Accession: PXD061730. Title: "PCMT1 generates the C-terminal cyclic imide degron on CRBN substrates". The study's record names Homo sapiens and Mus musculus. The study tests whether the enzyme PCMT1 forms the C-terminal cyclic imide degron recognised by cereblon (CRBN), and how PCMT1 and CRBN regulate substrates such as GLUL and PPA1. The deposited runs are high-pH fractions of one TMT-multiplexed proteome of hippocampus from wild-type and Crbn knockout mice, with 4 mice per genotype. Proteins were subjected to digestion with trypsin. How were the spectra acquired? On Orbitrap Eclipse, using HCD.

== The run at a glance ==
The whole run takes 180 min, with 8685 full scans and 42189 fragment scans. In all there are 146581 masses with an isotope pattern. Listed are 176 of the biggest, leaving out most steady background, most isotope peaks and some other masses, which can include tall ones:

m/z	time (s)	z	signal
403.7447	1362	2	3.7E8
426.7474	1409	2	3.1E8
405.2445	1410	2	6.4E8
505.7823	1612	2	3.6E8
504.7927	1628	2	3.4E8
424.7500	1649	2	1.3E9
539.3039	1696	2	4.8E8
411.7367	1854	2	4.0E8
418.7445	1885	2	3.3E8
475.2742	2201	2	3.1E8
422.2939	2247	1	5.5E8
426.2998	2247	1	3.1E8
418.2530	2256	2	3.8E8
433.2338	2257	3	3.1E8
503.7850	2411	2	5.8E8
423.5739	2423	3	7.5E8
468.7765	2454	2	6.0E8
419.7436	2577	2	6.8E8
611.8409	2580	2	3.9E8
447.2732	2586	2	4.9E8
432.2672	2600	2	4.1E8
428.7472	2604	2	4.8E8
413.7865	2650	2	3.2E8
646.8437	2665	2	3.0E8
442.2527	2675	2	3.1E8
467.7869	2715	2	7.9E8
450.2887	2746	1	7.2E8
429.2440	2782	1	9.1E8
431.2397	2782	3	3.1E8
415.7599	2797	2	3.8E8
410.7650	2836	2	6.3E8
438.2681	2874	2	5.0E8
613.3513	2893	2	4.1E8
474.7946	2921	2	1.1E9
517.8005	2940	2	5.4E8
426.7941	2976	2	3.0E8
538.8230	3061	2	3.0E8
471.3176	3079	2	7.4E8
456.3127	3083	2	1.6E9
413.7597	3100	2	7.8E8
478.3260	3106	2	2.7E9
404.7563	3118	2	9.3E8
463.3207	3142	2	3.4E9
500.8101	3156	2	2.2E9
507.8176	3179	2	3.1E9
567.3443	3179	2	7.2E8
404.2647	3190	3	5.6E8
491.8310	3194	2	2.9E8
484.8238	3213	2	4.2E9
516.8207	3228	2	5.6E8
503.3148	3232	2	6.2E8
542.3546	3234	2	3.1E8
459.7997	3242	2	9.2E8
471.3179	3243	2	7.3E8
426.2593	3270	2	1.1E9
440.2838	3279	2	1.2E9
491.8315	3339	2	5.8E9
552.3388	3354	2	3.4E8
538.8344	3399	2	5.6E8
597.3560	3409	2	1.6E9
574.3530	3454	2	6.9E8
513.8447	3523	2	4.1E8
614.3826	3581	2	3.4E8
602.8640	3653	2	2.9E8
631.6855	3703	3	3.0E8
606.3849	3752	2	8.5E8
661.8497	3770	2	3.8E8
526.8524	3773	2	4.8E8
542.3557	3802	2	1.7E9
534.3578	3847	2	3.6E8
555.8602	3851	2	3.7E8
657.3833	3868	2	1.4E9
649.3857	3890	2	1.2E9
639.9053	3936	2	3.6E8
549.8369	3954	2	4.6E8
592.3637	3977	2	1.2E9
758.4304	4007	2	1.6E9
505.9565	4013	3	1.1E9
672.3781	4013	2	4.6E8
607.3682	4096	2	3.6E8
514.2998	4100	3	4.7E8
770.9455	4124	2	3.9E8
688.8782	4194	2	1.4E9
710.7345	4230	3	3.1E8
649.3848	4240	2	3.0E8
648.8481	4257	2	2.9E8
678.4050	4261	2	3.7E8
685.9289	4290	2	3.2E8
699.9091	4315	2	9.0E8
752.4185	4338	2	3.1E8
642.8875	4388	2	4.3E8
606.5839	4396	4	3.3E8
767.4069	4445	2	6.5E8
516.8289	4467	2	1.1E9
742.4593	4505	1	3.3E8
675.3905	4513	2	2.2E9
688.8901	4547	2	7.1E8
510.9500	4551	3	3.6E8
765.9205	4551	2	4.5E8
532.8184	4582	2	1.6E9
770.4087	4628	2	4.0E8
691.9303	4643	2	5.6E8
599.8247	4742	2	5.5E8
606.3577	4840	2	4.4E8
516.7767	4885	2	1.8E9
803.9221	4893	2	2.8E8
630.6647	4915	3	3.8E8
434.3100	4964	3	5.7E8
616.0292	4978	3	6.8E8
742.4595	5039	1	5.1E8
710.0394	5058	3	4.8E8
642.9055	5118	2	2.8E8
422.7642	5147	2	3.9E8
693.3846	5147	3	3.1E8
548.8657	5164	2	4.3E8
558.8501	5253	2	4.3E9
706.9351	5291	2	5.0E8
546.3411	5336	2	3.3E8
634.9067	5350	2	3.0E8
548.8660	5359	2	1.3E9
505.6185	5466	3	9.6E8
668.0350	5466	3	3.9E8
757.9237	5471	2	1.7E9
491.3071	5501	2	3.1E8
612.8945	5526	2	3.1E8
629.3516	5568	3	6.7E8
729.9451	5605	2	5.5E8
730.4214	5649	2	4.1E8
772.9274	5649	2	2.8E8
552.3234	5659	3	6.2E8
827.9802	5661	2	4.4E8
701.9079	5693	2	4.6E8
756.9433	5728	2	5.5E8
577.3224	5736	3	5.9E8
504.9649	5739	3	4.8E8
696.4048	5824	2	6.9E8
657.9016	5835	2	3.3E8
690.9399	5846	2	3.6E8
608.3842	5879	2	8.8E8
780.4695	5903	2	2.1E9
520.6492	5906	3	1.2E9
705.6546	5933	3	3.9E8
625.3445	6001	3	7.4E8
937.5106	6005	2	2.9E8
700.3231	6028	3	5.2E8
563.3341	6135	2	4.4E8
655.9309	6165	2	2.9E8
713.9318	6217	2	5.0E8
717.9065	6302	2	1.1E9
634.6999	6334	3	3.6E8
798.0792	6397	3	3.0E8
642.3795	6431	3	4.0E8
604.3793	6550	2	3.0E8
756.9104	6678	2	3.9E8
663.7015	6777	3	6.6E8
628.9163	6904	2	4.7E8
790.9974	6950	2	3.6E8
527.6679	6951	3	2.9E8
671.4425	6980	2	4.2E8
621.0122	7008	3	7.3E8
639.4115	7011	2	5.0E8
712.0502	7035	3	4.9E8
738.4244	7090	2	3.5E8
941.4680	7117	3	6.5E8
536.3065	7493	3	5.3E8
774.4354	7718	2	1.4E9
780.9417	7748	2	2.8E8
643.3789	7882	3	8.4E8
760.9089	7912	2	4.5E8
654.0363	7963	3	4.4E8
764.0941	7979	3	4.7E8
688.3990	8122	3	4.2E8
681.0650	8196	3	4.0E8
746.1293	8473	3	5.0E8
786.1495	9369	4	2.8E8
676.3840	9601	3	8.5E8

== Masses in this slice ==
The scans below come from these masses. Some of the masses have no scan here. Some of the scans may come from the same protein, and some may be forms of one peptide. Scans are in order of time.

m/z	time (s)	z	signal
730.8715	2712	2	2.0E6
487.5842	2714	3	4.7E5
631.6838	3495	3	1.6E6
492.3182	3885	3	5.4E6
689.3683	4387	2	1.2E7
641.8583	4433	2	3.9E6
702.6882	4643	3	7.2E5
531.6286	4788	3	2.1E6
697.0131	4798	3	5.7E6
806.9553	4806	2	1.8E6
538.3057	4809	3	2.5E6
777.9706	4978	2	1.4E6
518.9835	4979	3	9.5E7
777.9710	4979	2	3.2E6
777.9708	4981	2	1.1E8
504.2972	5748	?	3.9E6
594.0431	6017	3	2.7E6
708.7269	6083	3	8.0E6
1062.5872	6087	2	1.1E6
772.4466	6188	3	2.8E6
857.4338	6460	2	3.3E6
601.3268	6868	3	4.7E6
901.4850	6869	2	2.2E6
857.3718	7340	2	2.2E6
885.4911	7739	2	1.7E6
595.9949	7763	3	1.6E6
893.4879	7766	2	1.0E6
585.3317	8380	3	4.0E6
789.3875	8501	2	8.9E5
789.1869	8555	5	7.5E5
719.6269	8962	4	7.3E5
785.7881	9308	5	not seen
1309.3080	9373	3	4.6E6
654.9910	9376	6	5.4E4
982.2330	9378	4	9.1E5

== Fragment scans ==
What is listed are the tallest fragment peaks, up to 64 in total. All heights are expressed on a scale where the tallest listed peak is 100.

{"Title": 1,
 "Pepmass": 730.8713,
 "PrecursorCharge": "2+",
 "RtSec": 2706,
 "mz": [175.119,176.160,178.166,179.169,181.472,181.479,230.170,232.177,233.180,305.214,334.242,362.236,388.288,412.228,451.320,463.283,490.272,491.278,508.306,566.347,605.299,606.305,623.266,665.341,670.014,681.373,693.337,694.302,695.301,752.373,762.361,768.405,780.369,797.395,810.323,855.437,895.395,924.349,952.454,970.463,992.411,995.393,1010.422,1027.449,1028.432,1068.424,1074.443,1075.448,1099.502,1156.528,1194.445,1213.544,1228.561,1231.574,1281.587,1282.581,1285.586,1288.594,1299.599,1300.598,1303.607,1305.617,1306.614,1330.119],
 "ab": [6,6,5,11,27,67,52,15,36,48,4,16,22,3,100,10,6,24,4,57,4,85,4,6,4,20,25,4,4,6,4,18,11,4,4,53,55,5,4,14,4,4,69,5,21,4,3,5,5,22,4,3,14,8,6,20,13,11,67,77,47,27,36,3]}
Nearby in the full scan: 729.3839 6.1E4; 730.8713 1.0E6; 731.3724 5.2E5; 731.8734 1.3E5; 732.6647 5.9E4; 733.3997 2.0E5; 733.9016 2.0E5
Fragment annotation:
451.32	y1+
606.31	b3+
1010.42	b7+
566.35	y2+
895.40	b6+
855.44	y5+
305.21	intact tag
693.34	b4+
491.28	b2+
681.37	y3+
768.41	y4+
362.24	b1+
970.46	y6+
780.37	b5+
463.28	a2+
665.34	a4+
752.37	a5+
1099.50	y7+
992.41	b7-H2O+
952.45	y6-H2O+
762.36	b5-H2O+
334.24	a1+
Ranked matches:
1) [+304.2071]-GEDSSDDK[+304.2071] [very high]

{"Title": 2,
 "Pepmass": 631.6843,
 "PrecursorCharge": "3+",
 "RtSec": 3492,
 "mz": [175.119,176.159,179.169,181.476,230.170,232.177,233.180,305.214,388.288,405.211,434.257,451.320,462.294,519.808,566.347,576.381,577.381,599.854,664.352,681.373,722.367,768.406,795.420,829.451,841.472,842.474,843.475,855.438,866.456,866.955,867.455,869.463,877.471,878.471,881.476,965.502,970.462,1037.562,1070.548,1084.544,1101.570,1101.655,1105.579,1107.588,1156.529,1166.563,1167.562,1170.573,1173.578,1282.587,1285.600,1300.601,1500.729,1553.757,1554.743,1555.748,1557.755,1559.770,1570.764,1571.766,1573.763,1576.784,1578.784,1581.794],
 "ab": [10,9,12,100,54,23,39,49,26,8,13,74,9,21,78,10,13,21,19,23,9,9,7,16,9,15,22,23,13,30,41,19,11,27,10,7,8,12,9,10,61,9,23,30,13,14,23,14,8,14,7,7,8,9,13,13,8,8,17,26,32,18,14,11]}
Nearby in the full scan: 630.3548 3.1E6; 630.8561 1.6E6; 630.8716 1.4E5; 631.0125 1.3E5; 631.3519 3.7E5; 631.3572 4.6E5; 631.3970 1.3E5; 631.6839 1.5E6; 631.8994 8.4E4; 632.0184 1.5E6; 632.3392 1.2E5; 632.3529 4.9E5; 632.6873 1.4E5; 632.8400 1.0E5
Compared with scan 1, the neutral mass is about 432.30 Da heavier. Shared peaks include scan 1's y1+, y2+, y3+, y4+, y5+ and y6+.
Fragment annotation:
566.35	y2+
451.32	y1+
305.21	intact tag
855.44	y5+
681.37	y3+
519.81	b4++
664.35	b7++
1156.53	y8+
768.41	y4+
462.29	b3++
970.46	y6+
Ranked matches:
1) [+304.2071]-K[+304.2071]GEDSSDDK[+304.2071] [very high]

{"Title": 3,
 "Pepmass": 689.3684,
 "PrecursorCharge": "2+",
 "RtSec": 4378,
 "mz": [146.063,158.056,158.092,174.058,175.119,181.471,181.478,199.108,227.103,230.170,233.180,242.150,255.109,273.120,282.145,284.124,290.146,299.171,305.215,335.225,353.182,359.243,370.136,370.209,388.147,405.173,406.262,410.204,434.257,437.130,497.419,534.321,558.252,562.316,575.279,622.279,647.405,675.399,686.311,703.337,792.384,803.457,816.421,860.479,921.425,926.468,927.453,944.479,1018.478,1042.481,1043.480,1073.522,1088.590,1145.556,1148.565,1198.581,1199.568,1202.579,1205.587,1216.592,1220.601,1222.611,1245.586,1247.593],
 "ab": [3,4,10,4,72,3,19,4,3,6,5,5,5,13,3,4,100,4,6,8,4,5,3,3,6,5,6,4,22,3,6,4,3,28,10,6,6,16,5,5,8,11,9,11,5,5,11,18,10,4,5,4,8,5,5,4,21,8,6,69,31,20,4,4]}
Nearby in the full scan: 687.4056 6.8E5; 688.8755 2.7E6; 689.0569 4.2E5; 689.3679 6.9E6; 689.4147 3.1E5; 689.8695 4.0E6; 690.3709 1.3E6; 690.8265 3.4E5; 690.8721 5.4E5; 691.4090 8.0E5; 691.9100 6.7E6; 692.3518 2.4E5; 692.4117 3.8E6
Fragment annotation:
290.15	y2+
175.12	y1+
562.32	b2+
434.26	b1+
944.48	y8+
675.40	b3+
273.12	y2-NH3+
803.46	b4+
860.48	b5+
927.45	y8-NH3+
575.28	y5+
158.09	y1-NH3+
816.42	y7+
1088.59	b7+
388.15	y3-NH3+
305.22	intact tag
647.41	a3+
406.26	a1+
686.31	y6-NH3+
242.15	internal QL
405.17	y3+
703.34	y6+
926.47	y8-H2O+
299.17	internal LQG
534.32	a2+
558.25	y5-NH3+
370.21	internal QLQ
Ranked matches:
1) [+304.2071]-EQLQGLN[+0.9840]DR [very high]

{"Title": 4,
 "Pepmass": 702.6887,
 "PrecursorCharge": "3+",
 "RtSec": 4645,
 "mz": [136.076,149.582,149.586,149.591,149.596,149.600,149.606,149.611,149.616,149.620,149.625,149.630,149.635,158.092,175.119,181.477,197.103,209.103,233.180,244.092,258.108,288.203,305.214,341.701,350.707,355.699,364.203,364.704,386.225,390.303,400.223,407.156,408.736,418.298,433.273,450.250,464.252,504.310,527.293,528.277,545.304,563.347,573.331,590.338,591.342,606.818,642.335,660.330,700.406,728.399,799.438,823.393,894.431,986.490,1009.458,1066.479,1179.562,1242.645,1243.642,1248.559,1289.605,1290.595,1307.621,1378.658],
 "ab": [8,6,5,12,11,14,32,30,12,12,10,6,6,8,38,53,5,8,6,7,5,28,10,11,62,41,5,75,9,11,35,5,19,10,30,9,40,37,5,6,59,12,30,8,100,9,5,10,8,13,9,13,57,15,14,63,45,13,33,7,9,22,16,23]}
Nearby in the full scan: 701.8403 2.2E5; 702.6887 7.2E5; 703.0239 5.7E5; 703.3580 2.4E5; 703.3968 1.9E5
Fragment annotation:
591.34	b3+
364.70	b4++
1066.48	y9+
545.30	y4+
894.43	y7+
1179.56	y10+
355.70	b4-H2O++
464.25	b6++
175.12	y1+
504.31	b2+
400.22	b5++
573.33	b3-H2O+
433.27	b1+
288.20	y2+
1378.66	y12+
1290.60	y11-NH3+
1307.62	y11+
1009.46	y8+
823.39	y6+
728.40	b4+
563.35	a3+
305.21	intact tag
660.33	y5+
606.82	b9++
1289.61	y11-H2O+
799.44	b5+
136.08	imm. Y
158.09	y1-NH3+
209.10	internal HA
700.41	a4+
244.09	internal DQ
528.28	y4-NH3+
527.29	y4-H2O+
642.34	b10++
407.16	internal YDQ
258.11	internal QE
Ranked matches:
1) [+304.2071]-QASHAQLGDAYDQEIR [very high]

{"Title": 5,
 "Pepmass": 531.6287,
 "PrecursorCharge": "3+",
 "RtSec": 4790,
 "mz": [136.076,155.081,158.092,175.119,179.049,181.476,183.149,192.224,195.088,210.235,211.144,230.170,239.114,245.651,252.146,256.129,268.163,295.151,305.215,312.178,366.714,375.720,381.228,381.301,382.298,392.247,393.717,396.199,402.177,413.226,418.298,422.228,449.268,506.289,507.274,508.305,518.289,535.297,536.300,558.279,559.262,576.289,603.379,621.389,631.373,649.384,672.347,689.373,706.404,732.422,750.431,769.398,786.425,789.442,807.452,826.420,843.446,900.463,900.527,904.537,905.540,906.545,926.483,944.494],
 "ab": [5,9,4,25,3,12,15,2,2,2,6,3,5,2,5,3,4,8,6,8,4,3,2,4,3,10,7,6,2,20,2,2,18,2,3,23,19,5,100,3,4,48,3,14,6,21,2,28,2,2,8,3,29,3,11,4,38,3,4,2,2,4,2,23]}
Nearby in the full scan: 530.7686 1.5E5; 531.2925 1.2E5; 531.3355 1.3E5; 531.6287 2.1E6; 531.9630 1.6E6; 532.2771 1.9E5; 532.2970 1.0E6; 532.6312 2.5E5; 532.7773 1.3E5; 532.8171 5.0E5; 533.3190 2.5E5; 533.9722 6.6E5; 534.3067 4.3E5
Fragment annotation:
536.30	b3+
576.29	y4+
843.45	y7+
786.43	y6+
689.37	y5+
175.12	y1+
508.31	a3+
944.49	y8+
649.38	b4+
413.23	y3+
518.29	b3-H2O+
449.27	b2+
183.15	internal PL-CO
621.39	a4+
807.45	b6+
392.25	b1+
155.08	internal GP
312.18	y2+
295.15	y2-NH3+
750.43	b5+
393.72	y6++
631.37	b4-H2O+
211.14	internal PL
396.20	y3-NH3+
305.22	intact tag
239.11	internal TH
136.08	imm. Y
559.26	y4-NH3+
268.16	internal GPL
158.09	y1-NH3+
826.42	y7-NH3+
769.40	y6-NH3+
789.44	b6-H2O+
558.28	y4-H2O+
256.13	internal TGP
422.23	y7++
672.35	y5-NH3+
926.48	y8-H2O+
732.42	b5-H2O+
402.18	internal YTH
Ranked matches:
1) [+304.2071]-SGSITGPLYTHR [very high]

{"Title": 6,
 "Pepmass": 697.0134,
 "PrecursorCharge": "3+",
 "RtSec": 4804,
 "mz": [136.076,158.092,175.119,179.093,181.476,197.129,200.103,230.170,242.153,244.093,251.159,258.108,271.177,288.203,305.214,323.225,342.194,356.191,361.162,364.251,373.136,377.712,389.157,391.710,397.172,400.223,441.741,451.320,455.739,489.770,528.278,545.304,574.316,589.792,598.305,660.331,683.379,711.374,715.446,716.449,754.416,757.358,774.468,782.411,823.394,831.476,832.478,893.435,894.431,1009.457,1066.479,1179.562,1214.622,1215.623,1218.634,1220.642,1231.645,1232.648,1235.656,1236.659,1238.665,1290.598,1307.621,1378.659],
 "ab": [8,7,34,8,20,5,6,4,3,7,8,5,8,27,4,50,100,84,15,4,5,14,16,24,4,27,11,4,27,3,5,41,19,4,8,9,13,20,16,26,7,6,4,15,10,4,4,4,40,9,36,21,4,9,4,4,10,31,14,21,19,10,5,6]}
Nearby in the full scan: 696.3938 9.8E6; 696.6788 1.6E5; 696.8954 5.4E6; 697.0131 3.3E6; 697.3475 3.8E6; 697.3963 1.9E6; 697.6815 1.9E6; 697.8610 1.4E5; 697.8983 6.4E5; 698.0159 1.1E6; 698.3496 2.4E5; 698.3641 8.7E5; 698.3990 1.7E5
Relative to scan 4, this peptide measures about 17.03 Da lighter. Shared peaks include scan 4's y5+, y6+, y7+, y8+, y9+, y10+, y11+ and y12+. Moved by the same mass, divided by the ion's charge: scan 4's b3+ to 574.32, b4+ to 711.37, b4++ to 356.19, b5+ to 782.41, b5++ to 391.71.
Fragment annotation:
356.19	b4++
545.30	y4+
894.43	y7+
1066.48	y9+
175.12	y1+
400.22	y3-NH3+
288.20	y2+
455.74	b6++
391.71	b5++
1179.56	y10+
711.37	b4+
574.32	b3+
782.41	b5+
683.38	a4+
823.39	y6+
1290.60	y11-NH3+
1009.46	y8+
660.33	y5+
271.18	y2-NH3+
598.31	b9++
136.08	imm. Y
158.09	y1-NH3+
754.42	a5+
244.09	internal DQ
1378.66	y12+
200.10	internal AQ
373.14	internal DQE
528.28	y4-NH3+
1307.62	y11+
258.11	internal QE
305.21	intact tag
589.79	b9-NH3++
893.44	b6-NH3+
Ranked matches:
1) [+304.2071]-Q[-17.0265]ASHAQLGDAYDQEIR [moderate]

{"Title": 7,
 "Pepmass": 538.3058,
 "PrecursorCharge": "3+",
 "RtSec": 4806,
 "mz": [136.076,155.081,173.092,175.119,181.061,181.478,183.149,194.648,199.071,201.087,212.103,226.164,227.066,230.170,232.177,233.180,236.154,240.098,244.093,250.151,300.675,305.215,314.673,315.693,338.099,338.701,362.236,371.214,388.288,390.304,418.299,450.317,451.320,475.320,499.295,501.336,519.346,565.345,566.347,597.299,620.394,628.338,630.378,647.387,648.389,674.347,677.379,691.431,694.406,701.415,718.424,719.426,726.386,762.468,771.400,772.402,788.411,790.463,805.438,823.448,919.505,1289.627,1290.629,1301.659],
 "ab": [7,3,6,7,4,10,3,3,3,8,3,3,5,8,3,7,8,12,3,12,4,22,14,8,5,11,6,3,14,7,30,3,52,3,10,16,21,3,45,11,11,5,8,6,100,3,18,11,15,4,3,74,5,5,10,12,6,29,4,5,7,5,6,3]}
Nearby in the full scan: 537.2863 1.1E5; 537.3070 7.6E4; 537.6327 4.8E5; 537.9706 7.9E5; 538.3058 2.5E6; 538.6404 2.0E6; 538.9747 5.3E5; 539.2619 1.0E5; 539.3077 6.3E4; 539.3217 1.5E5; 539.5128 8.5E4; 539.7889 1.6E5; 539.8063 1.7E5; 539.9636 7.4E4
Fragment annotation:
648.39	b3+
719.43	b4+
451.32	y1+
566.35	y2+
418.30	b1+
790.46	b5+
305.22	intact tag
519.35	b2+
677.38	y3-NH3+
501.34	b2-H2O+
694.41	y3+
691.43	a4+
620.39	a3+
201.09	internal EA
630.38	b3-H2O+
919.51	b6+
390.30	a1+
173.09	internal EA-CO
762.47	a5+
823.45	y4+
805.44	y4-H2O+
701.42	b4-H2O+
244.09	internal QN[+0.9840]
226.16	y1++
Ranked matches:
1) [+304.2071]-LTEAAEQN[+0.9840]K[+304.2071] [very high]

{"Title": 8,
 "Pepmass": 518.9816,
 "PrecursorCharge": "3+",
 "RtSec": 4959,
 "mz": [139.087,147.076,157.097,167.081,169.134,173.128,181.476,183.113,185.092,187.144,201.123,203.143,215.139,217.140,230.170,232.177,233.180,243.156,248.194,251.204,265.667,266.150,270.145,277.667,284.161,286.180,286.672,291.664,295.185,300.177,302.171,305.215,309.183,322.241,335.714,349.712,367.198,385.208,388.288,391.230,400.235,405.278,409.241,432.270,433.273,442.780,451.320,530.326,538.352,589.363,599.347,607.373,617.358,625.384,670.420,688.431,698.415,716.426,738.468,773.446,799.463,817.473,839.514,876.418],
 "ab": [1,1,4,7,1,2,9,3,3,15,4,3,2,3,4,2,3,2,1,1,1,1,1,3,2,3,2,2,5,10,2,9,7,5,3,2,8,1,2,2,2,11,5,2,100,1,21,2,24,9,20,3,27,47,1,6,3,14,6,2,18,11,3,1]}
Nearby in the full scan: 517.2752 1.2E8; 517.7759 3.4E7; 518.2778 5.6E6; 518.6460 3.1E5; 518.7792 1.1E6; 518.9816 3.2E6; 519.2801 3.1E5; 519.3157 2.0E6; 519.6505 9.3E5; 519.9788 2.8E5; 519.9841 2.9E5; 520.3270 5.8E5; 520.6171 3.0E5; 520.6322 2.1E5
Fragment annotation:
433.27	b1+
625.38	y3+
617.36	b3+
538.35	y2+
451.32	y1+
599.35	b3-H2O+
799.46	b5-H2O+
187.14	internal TI-CO
716.43	b4+
405.28	a1+
817.47	b5+
305.22	intact tag
589.36	a3+
167.08	internal PS-H2O
688.43	a4+
738.47	y4+
157.10	internal PS-CO
201.12	internal VT
839.51	y5+
698.42	b4-H2O+
185.09	internal PS
607.37	y3-H2O+
183.11	internal VT-H2O
284.16	internal PSV
215.14	internal TI
302.17	internal TIS
530.33	b2+
173.13	internal VT-CO
385.21	internal PSVT
266.15	internal PSV-H2O
Ranked matches:
1) [+304.2071]-QPSVTISSK[+304.2071] [very high]

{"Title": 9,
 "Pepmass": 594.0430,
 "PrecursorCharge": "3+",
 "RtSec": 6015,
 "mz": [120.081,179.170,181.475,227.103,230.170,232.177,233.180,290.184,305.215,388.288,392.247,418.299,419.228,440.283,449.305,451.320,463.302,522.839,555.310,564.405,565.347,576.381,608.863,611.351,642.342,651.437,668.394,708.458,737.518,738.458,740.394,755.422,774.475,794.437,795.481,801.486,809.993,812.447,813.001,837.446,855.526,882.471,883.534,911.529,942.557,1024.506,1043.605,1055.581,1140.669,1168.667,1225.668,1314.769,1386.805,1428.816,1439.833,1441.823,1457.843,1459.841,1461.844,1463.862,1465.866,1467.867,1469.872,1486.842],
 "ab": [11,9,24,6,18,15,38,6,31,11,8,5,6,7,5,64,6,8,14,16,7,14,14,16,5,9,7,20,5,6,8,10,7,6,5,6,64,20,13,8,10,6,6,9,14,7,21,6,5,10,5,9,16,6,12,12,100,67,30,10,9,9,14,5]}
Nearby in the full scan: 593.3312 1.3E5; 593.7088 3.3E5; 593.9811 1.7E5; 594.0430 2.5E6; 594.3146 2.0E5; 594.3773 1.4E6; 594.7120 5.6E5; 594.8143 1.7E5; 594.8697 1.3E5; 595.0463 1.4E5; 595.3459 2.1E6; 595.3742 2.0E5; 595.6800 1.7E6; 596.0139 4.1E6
Fragment annotation:
451.32	y1+
305.22	intact tag
1043.61	y7+
708.46	y4+
564.41	y2+
942.56	y6+
608.86	b6++
120.08	imm. F
855.53	y5+
651.44	y3+
565.35	b5++
463.30	b3++
737.52	b1+
Ranked matches:
1) [+304.2071]-K[+304.2071]TSFGSLK[+304.2071] [very high]

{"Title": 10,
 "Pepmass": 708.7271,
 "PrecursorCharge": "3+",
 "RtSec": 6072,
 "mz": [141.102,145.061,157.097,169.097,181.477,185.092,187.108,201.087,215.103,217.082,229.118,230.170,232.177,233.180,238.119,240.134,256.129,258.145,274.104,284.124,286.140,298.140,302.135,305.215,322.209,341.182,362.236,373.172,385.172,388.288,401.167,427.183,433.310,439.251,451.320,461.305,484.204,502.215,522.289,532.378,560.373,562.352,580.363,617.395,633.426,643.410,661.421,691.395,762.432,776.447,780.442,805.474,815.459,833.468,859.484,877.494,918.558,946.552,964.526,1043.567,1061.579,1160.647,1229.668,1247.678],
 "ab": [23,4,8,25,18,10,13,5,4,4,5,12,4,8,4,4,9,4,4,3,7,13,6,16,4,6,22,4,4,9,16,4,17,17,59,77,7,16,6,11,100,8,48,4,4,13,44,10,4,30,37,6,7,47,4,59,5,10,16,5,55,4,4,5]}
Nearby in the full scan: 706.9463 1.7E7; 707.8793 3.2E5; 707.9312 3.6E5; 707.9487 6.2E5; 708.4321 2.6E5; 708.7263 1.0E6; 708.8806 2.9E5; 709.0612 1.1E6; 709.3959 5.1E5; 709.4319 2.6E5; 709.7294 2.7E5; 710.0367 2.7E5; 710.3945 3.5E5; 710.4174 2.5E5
Fragment annotation:
560.37	b3+
461.31	b2+
451.32	y1+
877.49	y5+
1061.58	b8+
580.36	y2+
833.47	b6+
661.42	b4+
780.44	y4+
776.45	b5+
169.10	internal PA
141.10	internal PA-CO
362.24	b1+
433.31	a2+
439.25	y5++
964.53	y6+
305.22	intact tag
401.17	internal N[+0.9840]GLD
298.14	internal PAE
187.11	internal VS
643.41	b4-H2O+
532.38	a3+
691.40	y3-H2O+
946.55	b7+
185.09	internal SP
256.13	internal SPA
562.35	y2-H2O+
157.10	internal SP-CO
286.14	internal N[+0.9840]GL
815.46	b6-H2O+
805.47	a6+
302.14	internal DVS
1043.57	b8-H2O+
918.56	a7+
1247.68	b10+
229.12	internal LD
201.09	internal AE
1160.65	b9+
1229.67	b10-H2O+
427.18	internal PAEE
859.48	y5-H2O+
217.08	internal TN[+0.9840]
633.43	a4+
215.10	internal DV
762.43	y4-H2O+
274.10	internal TN[+0.9840]G
238.12	internal SPA-H2O
373.17	internal VTN[+0.9840]G
385.17	internal SPAE
284.12	internal DVS-H2O
Ranked matches:
1) [+304.2071]-GVVTN[+0.9840]GLDVSPAEEK[+304.2071] [very high]

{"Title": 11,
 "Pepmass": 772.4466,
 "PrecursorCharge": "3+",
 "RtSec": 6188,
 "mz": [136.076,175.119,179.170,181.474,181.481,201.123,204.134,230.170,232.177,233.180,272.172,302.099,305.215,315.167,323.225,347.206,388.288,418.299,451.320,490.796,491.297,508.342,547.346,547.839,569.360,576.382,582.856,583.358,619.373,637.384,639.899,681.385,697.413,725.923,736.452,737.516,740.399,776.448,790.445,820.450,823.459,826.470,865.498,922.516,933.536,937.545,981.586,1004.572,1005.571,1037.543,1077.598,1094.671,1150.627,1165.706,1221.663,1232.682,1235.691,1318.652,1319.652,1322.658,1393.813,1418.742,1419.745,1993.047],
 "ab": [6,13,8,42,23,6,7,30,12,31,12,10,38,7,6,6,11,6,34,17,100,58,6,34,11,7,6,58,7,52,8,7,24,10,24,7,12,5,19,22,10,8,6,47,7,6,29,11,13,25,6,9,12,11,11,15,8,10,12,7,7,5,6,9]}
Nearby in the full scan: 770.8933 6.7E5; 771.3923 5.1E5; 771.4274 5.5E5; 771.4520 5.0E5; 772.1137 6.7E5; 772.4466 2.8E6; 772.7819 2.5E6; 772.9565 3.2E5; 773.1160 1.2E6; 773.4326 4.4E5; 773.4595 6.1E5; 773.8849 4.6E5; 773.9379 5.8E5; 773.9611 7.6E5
Fragment annotation:
491.30	b3++
583.36	b5++
508.34	y2+
637.38	y3+
922.52	y6+
305.22	intact tag
547.84	b4++
451.32	y1+
981.59	b3+
1037.54	y7+
697.41	b7++
736.45	y4+
790.45	b9++
1150.63	y8+
1165.71	b5+
1221.66	y9+
725.92	b8++
302.10	internal N[+0.9840]GE
1094.67	b4+
639.90	b6++
619.37	y3-H2O+
1393.81	b7+
737.52	b1+
865.50	y5+
Ranked matches:
1) [+304.2071]-K[+304.2071]EDIAIN[+0.9840]GEVEGK[+304.2071] [very high]

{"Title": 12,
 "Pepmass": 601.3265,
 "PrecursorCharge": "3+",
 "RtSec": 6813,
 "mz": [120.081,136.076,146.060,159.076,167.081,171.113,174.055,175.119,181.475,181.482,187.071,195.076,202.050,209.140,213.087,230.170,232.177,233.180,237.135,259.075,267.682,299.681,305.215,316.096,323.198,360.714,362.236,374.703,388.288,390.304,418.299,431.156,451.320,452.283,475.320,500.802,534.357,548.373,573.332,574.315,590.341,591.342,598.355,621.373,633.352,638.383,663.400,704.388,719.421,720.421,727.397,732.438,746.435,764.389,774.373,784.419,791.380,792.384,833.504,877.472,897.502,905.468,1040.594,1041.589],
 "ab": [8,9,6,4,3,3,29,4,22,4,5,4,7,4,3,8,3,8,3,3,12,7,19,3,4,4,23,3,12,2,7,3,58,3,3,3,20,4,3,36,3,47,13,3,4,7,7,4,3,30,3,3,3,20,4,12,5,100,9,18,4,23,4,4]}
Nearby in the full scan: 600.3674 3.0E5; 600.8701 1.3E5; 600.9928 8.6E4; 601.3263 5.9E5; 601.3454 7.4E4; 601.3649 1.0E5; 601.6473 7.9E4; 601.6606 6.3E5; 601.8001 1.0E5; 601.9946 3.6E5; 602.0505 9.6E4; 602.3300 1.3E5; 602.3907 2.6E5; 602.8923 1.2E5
Fragment annotation:
792.38	b4+
451.32	y1+
574.32	b3+
720.42	y4-CH4SO+
362.24	b1+
905.47	b5+
764.39	a4+
534.36	y2-CH4SO+
305.22	intact tag
877.47	a5+
598.36	y2+
267.68	y2-CH4SO++
784.42	y4+
833.50	y5-CH4SO+
299.68	y2++
663.40	y3-CH4SO+
187.07	internal GE
774.37	b4-H2O+
159.08	internal GE-CO
897.50	y5+
727.40	y3+
431.16	internal PDW[+31.9898]
171.11	internal LG
213.09	internal PD
Ranked matches:
1) [+304.2071]-GPDW[+31.9898]ILGEM[+15.9949]K[+304.2071] [high]

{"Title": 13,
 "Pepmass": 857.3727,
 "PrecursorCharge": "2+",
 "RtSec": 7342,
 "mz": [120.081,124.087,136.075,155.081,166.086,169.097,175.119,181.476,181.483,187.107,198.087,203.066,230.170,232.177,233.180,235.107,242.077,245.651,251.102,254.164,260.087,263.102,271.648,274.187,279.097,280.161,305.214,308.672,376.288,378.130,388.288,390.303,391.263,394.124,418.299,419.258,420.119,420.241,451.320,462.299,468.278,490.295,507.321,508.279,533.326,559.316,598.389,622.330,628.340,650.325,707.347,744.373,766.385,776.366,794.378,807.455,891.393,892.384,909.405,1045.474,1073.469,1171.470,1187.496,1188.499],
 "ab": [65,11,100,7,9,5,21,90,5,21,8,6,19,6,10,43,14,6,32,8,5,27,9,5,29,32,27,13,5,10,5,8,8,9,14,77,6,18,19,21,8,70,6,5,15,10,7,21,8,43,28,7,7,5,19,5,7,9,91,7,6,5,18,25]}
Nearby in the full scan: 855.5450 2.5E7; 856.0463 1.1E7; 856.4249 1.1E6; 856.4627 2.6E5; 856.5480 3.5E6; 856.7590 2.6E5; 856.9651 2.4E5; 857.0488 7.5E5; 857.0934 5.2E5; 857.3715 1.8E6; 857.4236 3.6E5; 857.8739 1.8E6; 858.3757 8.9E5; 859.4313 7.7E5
Fragment annotation:
136.08	imm. Y
909.41	b6+
419.26	b1+
490.30	b2+
120.08	imm. F
650.33	b3+
235.11	internal DF-CO
251.10	internal DY-CO
279.10	internal DY
707.35	b4+
305.21	intact tag
263.10	internal DF
1188.50	b8+ isotope
622.33	a3+
462.30	a2+
794.38	b5+
1187.50	b8+
242.08	internal GSD-H2O
378.13	internal DFD
892.38	b6-NH3+
394.12	internal DYD
166.09	y1+
391.26	a1+
891.39	b6-H2O+
766.39	a5+
420.12	internal C[+57.0215]GSD
203.07	internal SD
260.09	internal GSD
776.37	b5-H2O+
Ranked matches:
1) [+304.2071]-NAC[+57.0215]GSDYDFDVF [very high]

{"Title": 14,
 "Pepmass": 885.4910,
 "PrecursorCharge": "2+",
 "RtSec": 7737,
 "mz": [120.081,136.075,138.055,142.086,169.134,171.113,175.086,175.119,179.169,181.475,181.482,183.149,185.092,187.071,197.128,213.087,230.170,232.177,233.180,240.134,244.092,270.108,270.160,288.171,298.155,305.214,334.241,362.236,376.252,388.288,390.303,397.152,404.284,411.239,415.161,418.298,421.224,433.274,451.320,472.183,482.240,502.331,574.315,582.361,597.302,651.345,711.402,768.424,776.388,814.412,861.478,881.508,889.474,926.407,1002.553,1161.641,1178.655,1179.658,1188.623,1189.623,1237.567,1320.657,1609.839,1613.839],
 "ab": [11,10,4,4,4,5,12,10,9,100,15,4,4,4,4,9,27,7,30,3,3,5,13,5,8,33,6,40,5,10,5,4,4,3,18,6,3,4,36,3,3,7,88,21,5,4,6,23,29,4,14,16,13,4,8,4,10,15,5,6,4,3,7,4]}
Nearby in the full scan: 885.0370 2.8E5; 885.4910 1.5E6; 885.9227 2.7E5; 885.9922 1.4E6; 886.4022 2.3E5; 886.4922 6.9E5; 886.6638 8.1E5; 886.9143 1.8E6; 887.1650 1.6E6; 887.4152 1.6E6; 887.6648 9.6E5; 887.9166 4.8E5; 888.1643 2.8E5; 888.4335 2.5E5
Relative to scan 12, the neutral mass is about 31.99 Da lighter. The peaks in common include that scan's b1+, b3+ and y1+.
Fragment annotation:
574.32	b3+
362.24	b1+
451.32	y1+
305.21	intact tag
776.39	b4+
768.42	y4+
582.36	y2+
415.16	internal PDW[+15.9949]
881.51	y5+
861.48	a5+
889.47	b5+
1178.66	y7-H2O+
1002.55	b6+
1189.62	b8+ isotope
334.24	a1+
711.40	y3+
1188.62	b8+
Ranked matches:
1) [+304.2071]-GPDW[+15.9949]ILGEMK[+304.2071] [moderate]

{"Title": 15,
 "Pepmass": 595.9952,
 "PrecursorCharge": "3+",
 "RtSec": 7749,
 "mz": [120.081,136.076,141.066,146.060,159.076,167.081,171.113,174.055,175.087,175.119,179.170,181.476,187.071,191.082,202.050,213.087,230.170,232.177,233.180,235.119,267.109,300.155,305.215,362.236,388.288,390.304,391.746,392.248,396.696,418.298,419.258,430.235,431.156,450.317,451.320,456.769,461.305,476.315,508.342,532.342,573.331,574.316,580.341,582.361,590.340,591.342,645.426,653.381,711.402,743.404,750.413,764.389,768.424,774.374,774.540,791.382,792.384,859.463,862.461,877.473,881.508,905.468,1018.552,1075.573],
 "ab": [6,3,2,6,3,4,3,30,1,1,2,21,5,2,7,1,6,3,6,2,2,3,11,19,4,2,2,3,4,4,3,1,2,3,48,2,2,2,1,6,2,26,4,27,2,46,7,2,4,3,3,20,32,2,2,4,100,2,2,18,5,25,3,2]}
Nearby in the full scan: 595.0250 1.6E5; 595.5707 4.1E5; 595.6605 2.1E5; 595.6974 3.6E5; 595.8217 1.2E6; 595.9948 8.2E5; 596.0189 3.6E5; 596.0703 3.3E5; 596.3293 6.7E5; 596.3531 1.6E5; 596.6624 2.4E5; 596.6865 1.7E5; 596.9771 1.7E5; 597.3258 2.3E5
Relative to scan 12, the neutral mass is about 15.99 Da lighter. Recurring here: that scan's b1+, b3+, b4+, b5+ and y1+. Shifted by that mass: that scan's y2+ to 582.36, y3+ to 711.40, y4+ to 768.42, y5+ to 881.51.
Fragment annotation:
792.38	b4+
451.32	y1+
768.42	y4+
582.36	y2+
574.32	b3+
905.47	b5+
764.39	a4+
362.24	b1+
877.47	a5+
305.22	intact tag
881.51	y5+
187.07	internal GE
711.40	y3+
171.11	internal LG
1018.55	b6+
300.16	internal LGE
750.41	y4-H2O+
159.08	internal GE-CO
431.16	internal PDW[+31.9898]
1075.57	b7+
774.37	b4-H2O+
213.09	internal PD
Ranked matches:
1) [+304.2071]-GPDW[+31.9898]ILGEMK[+304.2071] [high]

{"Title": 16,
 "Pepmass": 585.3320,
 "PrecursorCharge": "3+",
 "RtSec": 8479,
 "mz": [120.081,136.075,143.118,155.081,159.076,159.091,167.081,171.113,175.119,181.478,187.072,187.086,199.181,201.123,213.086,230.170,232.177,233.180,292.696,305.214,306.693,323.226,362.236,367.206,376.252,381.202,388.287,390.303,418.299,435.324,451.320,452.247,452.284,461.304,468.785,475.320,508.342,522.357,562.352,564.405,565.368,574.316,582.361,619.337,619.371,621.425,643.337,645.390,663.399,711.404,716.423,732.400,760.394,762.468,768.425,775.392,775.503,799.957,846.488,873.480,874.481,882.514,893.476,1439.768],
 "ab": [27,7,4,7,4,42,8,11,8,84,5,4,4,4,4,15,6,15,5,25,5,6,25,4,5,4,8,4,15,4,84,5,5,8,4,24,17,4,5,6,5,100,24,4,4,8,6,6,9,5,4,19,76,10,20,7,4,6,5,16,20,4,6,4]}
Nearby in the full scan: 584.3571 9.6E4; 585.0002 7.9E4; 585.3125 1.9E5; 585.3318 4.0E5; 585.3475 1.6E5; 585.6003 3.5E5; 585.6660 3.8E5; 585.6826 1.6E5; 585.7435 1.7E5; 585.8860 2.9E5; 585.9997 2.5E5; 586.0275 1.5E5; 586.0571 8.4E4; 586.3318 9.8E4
Compared with scan 15, the neutral mass is about 31.99 Da lighter. Recurring here: scan 15's b1+, b3+, y1+, y2+, y3+ and y4+. Moved by the same mass: that scan's b4+ to 760.39, b5+ to 873.48.
Fragment annotation:
574.32	b3+
451.32	y1+
760.39	b4+
159.09	imm. W
305.21	intact tag
362.24	b1+
582.36	y2+
768.43	y4+
732.40	a4+
873.48	b5+
171.11	internal LG
187.07	internal GE
711.40	y3+
213.09	internal PD
143.12	internal LG-CO
159.08	internal GE-CO
Ranked matches:
1) [+304.2071]-GPDWILGEMK[+304.2071] [very high]

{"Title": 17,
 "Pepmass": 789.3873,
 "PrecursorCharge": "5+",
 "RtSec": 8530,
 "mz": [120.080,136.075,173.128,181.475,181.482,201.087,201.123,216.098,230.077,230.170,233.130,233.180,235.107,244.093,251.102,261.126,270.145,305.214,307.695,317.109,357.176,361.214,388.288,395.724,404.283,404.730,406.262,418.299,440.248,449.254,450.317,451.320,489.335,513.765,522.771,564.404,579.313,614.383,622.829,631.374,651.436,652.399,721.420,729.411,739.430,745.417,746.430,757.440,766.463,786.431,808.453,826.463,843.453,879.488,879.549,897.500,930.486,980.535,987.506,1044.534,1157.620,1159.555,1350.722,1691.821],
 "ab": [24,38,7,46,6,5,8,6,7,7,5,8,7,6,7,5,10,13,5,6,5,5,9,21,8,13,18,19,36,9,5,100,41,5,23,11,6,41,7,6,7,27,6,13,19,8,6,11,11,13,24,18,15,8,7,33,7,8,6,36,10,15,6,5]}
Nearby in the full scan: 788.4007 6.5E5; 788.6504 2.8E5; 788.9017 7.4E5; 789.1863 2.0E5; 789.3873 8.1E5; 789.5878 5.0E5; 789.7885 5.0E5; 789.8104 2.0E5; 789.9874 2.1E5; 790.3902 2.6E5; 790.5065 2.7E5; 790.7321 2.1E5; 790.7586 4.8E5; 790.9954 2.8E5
Fragment annotation:
451.32	y1+
614.38	y2+
489.34	b2+
136.08	imm. Y
1044.53	b7+
897.50	b6+
652.40	b3+
808.45	b5-H2O+
120.08	imm. F
522.77	y8++
418.30	b1+
739.43	b4+
826.46	b5+
843.45	y5+
1159.56	y9+
786.43	y4+
729.41	y3+
305.21	intact tag
1157.62	b8+
879.49	b6-H2O+
201.12	internal LS
980.54	b7-CH4SO+
251.10	internal YS
235.11	internal AY
173.13	internal LS-CO
230.08	internal N[+0.9840]GG
930.49	y6+
216.10	internal SQ
721.42	b4-H2O+
317.11	internal N[+0.9840]GGS
987.51	y7+
307.70	y2++
233.13	internal M[+15.9949]L-CO
261.13	internal M[+15.9949]L
201.09	internal AE
513.77	y8-H2O++
Ranked matches:
1) [+304.2071]-LAYSSAM[+15.9949]LSSAESSLDFSQSSSLLN[+0.9840]GGSGGDYK[+304.2071] via the M+1 peak [high]

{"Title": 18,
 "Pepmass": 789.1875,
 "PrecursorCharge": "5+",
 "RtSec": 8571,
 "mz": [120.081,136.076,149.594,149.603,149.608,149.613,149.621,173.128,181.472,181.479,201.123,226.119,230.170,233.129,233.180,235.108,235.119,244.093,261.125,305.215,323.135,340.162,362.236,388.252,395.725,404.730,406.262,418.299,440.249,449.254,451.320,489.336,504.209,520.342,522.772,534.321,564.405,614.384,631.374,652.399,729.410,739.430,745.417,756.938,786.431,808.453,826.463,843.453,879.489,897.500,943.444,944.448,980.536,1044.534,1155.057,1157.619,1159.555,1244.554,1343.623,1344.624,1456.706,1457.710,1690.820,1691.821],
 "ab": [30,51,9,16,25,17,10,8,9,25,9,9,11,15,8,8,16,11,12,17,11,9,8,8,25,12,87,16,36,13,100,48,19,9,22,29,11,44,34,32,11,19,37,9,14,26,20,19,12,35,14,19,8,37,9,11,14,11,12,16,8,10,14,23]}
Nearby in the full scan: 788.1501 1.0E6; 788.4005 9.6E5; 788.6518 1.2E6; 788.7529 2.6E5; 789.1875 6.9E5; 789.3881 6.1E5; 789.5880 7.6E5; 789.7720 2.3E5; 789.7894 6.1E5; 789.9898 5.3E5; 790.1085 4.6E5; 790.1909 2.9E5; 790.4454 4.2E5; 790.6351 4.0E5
Fragment annotation:
451.32	y1+
136.08	imm. Y
489.34	b2+
614.38	y2+
1044.53	b7+
897.50	b6+
652.40	b3+
120.08	imm. F
808.45	b5-H2O+
522.77	y8++
826.46	b5+
739.43	b4+
843.45	y5+
305.22	intact tag
418.30	b1+
786.43	y4+
1159.56	y9+
879.49	b6-H2O+
261.13	internal M[+15.9949]L
1157.62	b8+
729.41	y3+
201.12	internal LS
980.54	b7-CH4SO+
235.11	internal AY
173.13	internal LS-CO
Ranked matches:
1) [+304.2071]-LAYSSAM[+15.9949]LSSAESSLDFSQSSSLLN[+0.9840]GGSGGDYK[+304.2071] [high]

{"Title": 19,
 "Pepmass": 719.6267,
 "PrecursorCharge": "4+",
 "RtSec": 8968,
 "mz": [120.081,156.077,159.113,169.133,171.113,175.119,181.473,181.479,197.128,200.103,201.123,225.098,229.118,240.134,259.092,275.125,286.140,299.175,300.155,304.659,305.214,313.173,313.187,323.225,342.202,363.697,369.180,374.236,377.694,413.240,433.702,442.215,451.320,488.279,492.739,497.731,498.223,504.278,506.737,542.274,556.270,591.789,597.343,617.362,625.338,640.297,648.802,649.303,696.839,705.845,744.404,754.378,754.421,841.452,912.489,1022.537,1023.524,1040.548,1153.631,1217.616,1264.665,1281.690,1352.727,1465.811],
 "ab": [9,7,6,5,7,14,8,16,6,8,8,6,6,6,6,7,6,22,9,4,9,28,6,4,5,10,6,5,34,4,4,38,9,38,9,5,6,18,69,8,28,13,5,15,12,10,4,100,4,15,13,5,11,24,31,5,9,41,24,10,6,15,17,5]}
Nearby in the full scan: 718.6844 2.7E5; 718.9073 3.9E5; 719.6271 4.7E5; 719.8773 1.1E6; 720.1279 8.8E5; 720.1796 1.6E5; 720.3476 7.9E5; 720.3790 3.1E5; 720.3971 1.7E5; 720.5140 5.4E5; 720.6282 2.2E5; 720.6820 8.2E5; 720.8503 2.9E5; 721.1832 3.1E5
Fragment annotation:
649.30	b9++
506.74	b6++
1040.55	y9+
442.22	b5++
488.28	b2+
377.69	b4++
912.49	y8+
556.27	b7++
313.17	b3++
841.45	y7+
1153.63	y10+
504.28	y4+
1352.73	y12+
705.85	b10++
617.36	y5+
1281.69	y11+
175.12	y1+
591.79	b8++
625.34	b3+
754.42	y6+
640.30	b9-H2O++
1023.52	y9-NH3+
300.16	internal EVA
305.21	intact tag
201.12	internal TV
200.10	internal AQ
171.11	internal VA
286.14	internal VAD
225.10	internal SH
229.12	internal EV
313.19	internal LAQ
498.22	b6-NH3++
369.18	b4-NH3++
1264.67	y11-NH3+
259.09	internal EE
497.73	b6-H2O++
1022.54	y9-H2O+
374.24	b1+
1465.81	y13+
597.34	a3+
342.20	internal DLL
754.38	b4+
433.70	b5-NH3++
413.24	internal ADLL
696.84	b10-H2O++
304.66	b3-NH3++
Ranked matches:
1) [+304.2071]-S[-18.0106]NHEEEVADLLAQIQASHITVER [high]

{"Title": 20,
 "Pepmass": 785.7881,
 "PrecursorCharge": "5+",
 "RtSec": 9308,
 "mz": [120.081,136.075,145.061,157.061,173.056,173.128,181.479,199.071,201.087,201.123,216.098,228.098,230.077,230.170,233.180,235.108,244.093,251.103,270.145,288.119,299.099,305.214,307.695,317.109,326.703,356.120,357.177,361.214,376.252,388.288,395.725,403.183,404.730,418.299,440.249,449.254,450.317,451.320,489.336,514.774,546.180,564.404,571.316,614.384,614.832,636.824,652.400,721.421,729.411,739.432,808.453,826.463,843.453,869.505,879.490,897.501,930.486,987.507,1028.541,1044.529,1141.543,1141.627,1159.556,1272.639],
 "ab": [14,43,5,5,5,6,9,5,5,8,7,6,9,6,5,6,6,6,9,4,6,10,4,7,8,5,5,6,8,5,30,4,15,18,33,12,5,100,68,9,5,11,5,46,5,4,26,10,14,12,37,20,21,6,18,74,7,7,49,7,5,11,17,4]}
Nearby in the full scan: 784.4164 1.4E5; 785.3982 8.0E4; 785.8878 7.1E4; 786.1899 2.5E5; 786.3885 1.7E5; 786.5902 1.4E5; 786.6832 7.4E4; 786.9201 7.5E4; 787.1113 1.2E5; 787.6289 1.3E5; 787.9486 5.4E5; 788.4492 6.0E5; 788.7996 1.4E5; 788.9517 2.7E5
Against scan 18, the neutral mass is about 17.00 Da lighter. Shared peaks include that scan's b3+, b4+, b5+, b6+, y1+, y2+, y3+ and y5+.
Fragment annotation:
451.32	y1+
897.50	b6+
489.34	b2+
1028.54	b7+
614.38	y2+
136.08	imm. Y
808.45	b5-H2O+
652.40	b3+
843.45	y5+
826.46	b5+
418.30	b1+
879.49	b6-H2O+
729.41	y3+
120.08	imm. F
739.43	b4+
1141.63	b8+
305.21	intact tag
721.42	b4-H2O+
230.08	internal GGD
201.12	internal LS
317.11	internal SGGD
1044.53	y8+
987.51	y7+
216.10	internal SQ
930.49	y6+
251.10	internal YS
869.51	a6+
235.11	internal AY
173.13	internal LS-CO
201.09	internal AE
173.06	internal GD
1141.54	y9-NH3+
145.06	internal GS
307.70	y2++
288.12	internal SAE
403.18	internal SSLD
Ranked matches:
1) [+304.2071]-LAYSSAMLSSAESSLDFSQSSSLLNGGSGGDYK[+304.2071] [high]

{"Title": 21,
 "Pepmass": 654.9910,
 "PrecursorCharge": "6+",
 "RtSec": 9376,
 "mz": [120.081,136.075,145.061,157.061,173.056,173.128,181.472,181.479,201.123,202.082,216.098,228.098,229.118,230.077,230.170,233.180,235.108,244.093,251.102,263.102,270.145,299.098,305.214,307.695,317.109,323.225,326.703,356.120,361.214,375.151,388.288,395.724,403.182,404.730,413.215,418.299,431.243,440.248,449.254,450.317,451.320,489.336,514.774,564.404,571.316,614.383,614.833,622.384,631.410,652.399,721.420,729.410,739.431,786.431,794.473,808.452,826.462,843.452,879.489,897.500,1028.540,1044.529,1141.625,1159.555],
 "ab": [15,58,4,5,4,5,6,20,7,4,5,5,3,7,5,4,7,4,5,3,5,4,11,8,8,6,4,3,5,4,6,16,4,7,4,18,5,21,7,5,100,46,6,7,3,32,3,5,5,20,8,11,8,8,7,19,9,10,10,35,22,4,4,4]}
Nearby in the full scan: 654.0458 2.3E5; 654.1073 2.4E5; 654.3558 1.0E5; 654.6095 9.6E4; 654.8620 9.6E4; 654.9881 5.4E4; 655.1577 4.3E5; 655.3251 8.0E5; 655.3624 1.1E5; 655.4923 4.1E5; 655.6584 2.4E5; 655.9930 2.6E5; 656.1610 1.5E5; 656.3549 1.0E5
Same neutral mass as scan 20, in a different charge state. Recurring here: that scan's b7+, b8+, y1+, y2+, y2++, y3+, y5+ and y8+.
Fragment annotation:
451.32	y1+
136.08	imm. Y
489.34	b2+
897.50	b6+
614.38	y2+
1028.54	b7+
652.40	b3+
808.45	b5-H2O+
418.30	b1+
120.08	imm. F
305.21	intact tag
729.41	y3+
843.45	y5+
879.49	b6-H2O+
826.46	b5+
307.70	y2++
317.11	internal SGGD
786.43	y4+
721.42	b4-H2O+
739.43	b4+
201.12	internal LS
230.08	internal GGD
235.11	internal AY
216.10	internal SQ
173.13	internal LS-CO
251.10	internal YS
145.06	internal GS
202.08	internal GGS
1141.63	b8+
173.06	internal GD
403.18	internal SSLD
375.15	internal SSAE
1044.53	y8+
229.12	internal LD
263.10	internal DF
Ranked matches:
1) [+304.2071]-LAYSSAMLSSAESSLDFSQSSSLLNGGSGGDYK[+304.2071] [high]

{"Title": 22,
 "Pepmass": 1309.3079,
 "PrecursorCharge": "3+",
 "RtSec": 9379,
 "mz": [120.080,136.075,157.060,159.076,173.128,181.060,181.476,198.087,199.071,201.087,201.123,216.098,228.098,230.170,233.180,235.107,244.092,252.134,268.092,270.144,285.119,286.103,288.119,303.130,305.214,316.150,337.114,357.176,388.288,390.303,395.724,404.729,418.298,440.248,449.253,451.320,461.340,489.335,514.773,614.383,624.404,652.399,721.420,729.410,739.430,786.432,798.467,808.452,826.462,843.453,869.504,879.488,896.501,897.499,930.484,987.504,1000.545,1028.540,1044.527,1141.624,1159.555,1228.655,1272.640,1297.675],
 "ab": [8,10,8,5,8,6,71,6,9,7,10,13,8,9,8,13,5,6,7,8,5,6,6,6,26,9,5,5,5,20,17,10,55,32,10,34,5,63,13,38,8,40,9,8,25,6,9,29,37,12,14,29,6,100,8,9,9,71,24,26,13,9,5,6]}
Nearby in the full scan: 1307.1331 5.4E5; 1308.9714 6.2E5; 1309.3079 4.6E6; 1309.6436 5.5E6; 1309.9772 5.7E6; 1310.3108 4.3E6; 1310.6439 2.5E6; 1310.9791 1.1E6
Relative to scan 20, this peptide measures about 1.00 Da heavier. The peaks in common include that scan's b8+, y1+, y2+, y3+, y5+, y6+, y7+ and y8+.
Fragment annotation:
897.50	b6+
1028.54	b7+
489.34	b2+
418.30	b1+
652.40	b3+
614.38	y2+
826.46	b5+
451.32	y1+
808.45	b5-H2O+
879.49	b6-H2O+
305.21	intact tag
1141.62	b8+
739.43	b4+
1044.53	y8+
390.30	a1+
869.50	a6+
235.11	internal AY
1159.56	y9+
216.10	internal SQ
843.45	y5+
201.12	internal LS
136.08	imm. Y
316.15	internal SLD
721.42	b4-H2O+
798.47	a5+
987.50	y7+
1000.55	a7+
1228.66	b9+
120.08	imm. F
624.40	a3+
930.48	y6+
173.13	internal LS-CO
729.41	y3+
201.09	internal AE
303.13	internal SQS
1297.68	b10-H2O+
198.09	internal SQ-H2O
786.43	y4+
288.12	internal SAE
159.08	internal SA
285.12	internal SQS-H2O
1272.64	y10+
461.34	a2+
Ranked matches:
1) [+304.2071]-LAYSSAMLSSAESSLDFSQSSSLLN[+0.9840]GGSGGDYK[+304.2071] [high]

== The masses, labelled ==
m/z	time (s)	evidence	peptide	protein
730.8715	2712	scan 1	[+304.2071]-GEDSSDDK[+304.2071]	Nefm
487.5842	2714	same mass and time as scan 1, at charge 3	[+304.2071]-GEDSSDDK[+304.2071]	Nefm
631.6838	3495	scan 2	[+304.2071]-K[+304.2071]GEDSSDDK[+304.2071]	Nefm
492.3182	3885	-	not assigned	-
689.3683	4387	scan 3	[+304.2071]-EQLQGLN[+0.9840]DR	Nefm (or a close relative)
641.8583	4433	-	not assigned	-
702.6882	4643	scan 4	[+304.2071]-QASHAQLGDAYDQEIR	Nefm
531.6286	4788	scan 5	[+304.2071]-SGSITGPLYTHR	Nefm
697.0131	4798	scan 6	[+304.2071]-Q[-17.0265]ASHAQLGDAYDQEIR (uncertain)	Nefm, if the peptide is right
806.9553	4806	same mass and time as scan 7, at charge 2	[+304.2071]-LTEAAEQN[+0.9840]K[+304.2071]	Nefm
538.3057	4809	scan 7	[+304.2071]-LTEAAEQN[+0.9840]K[+304.2071]	Nefm
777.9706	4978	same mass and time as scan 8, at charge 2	[+304.2071]-QPSVTISSK[+304.2071]	Nefm
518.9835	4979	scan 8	[+304.2071]-QPSVTISSK[+304.2071]	Nefm
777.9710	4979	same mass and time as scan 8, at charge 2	[+304.2071]-QPSVTISSK[+304.2071]	Nefm
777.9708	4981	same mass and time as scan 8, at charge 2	[+304.2071]-QPSVTISSK[+304.2071]	Nefm
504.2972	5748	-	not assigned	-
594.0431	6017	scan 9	[+304.2071]-K[+304.2071]TSFGSLK[+304.2071]	Ndufv1
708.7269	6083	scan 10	[+304.2071]-GVVTN[+0.9840]GLDVSPAEEK[+304.2071]	Nefm
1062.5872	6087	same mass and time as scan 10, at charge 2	[+304.2071]-GVVTN[+0.9840]GLDVSPAEEK[+304.2071]	Nefm
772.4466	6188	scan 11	[+304.2071]-K[+304.2071]EDIAIN[+0.9840]GEVEGK[+304.2071]	Nefm
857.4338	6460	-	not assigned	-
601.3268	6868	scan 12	[+304.2071]-GPDW[+31.9898]ILGEM[+15.9949]K[+304.2071]	Ndufv1
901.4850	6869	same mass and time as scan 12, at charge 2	[+304.2071]-GPDW[+31.9898]ILGEM[+15.9949]K[+304.2071]	Ndufv1
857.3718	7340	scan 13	[+304.2071]-NAC[+57.0215]GSDYDFDVF	Ndufv1
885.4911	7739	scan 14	[+304.2071]-GPDW[+15.9949]ILGEMK[+304.2071] (uncertain)	Ndufv1, if the peptide is right
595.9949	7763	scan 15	[+304.2071]-GPDW[+31.9898]ILGEMK[+304.2071]	Ndufv1
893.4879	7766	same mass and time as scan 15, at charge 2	[+304.2071]-GPDW[+31.9898]ILGEMK[+304.2071]	Ndufv1
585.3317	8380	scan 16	[+304.2071]-GPDWILGEMK[+304.2071]	Ndufv1
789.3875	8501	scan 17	[+304.2071]-LAYSSAM[+15.9949]LSSAESSLDFSQSSSLLN[+0.9840]GGSGGDYK[+304.2071] via the M+1 peak	Nefm
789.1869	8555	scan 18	[+304.2071]-LAYSSAM[+15.9949]LSSAESSLDFSQSSSLLN[+0.9840]GGSGGDYK[+304.2071]	Nefm
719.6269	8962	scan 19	[+304.2071]-S[-18.0106]NHEEEVADLLAQIQASHITVER	Nefm
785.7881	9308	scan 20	[+304.2071]-LAYSSAMLSSAESSLDFSQSSSLLNGGSGGDYK[+304.2071]	Nefm
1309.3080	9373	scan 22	[+304.2071]-LAYSSAMLSSAESSLDFSQSSSLLN[+0.9840]GGSGGDYK[+304.2071]	Nefm
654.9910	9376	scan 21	[+304.2071]-LAYSSAMLSSAESSLDFSQSSSLLNGGSGGDYK[+304.2071]	Nefm
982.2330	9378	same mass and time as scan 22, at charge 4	[+304.2071]-LAYSSAMLSSAESSLDFSQSSSLLN[+0.9840]GGSGGDYK[+304.2071]	Nefm

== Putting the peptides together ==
- Scans 1, 2, 3, 4, 5, 7, 8, 10, 11, 17, 18, 19, 20, 21 and 22: 11 peptides of Neurofilament medium polypeptide (Nefm, P08553). These scans cover residues 61-93, 101-109, 138-153, 234-256, 297-305, 414-434, 729-741 and 760-783 of its 848 residues. 1 of the peptides could also come from a close relative. Scan 6 may belong here too.
- Scans 9, 12, 13, 15 and 16: 3 peptides of NADH dehydrogenase [ubiquinone] flavoprotein 1, mitochondrial (Ndufv1, Q91YT0). These scans cover residues 29-36, 72-81 and 185-196 of its 464 residues. Scan 14 may belong here too.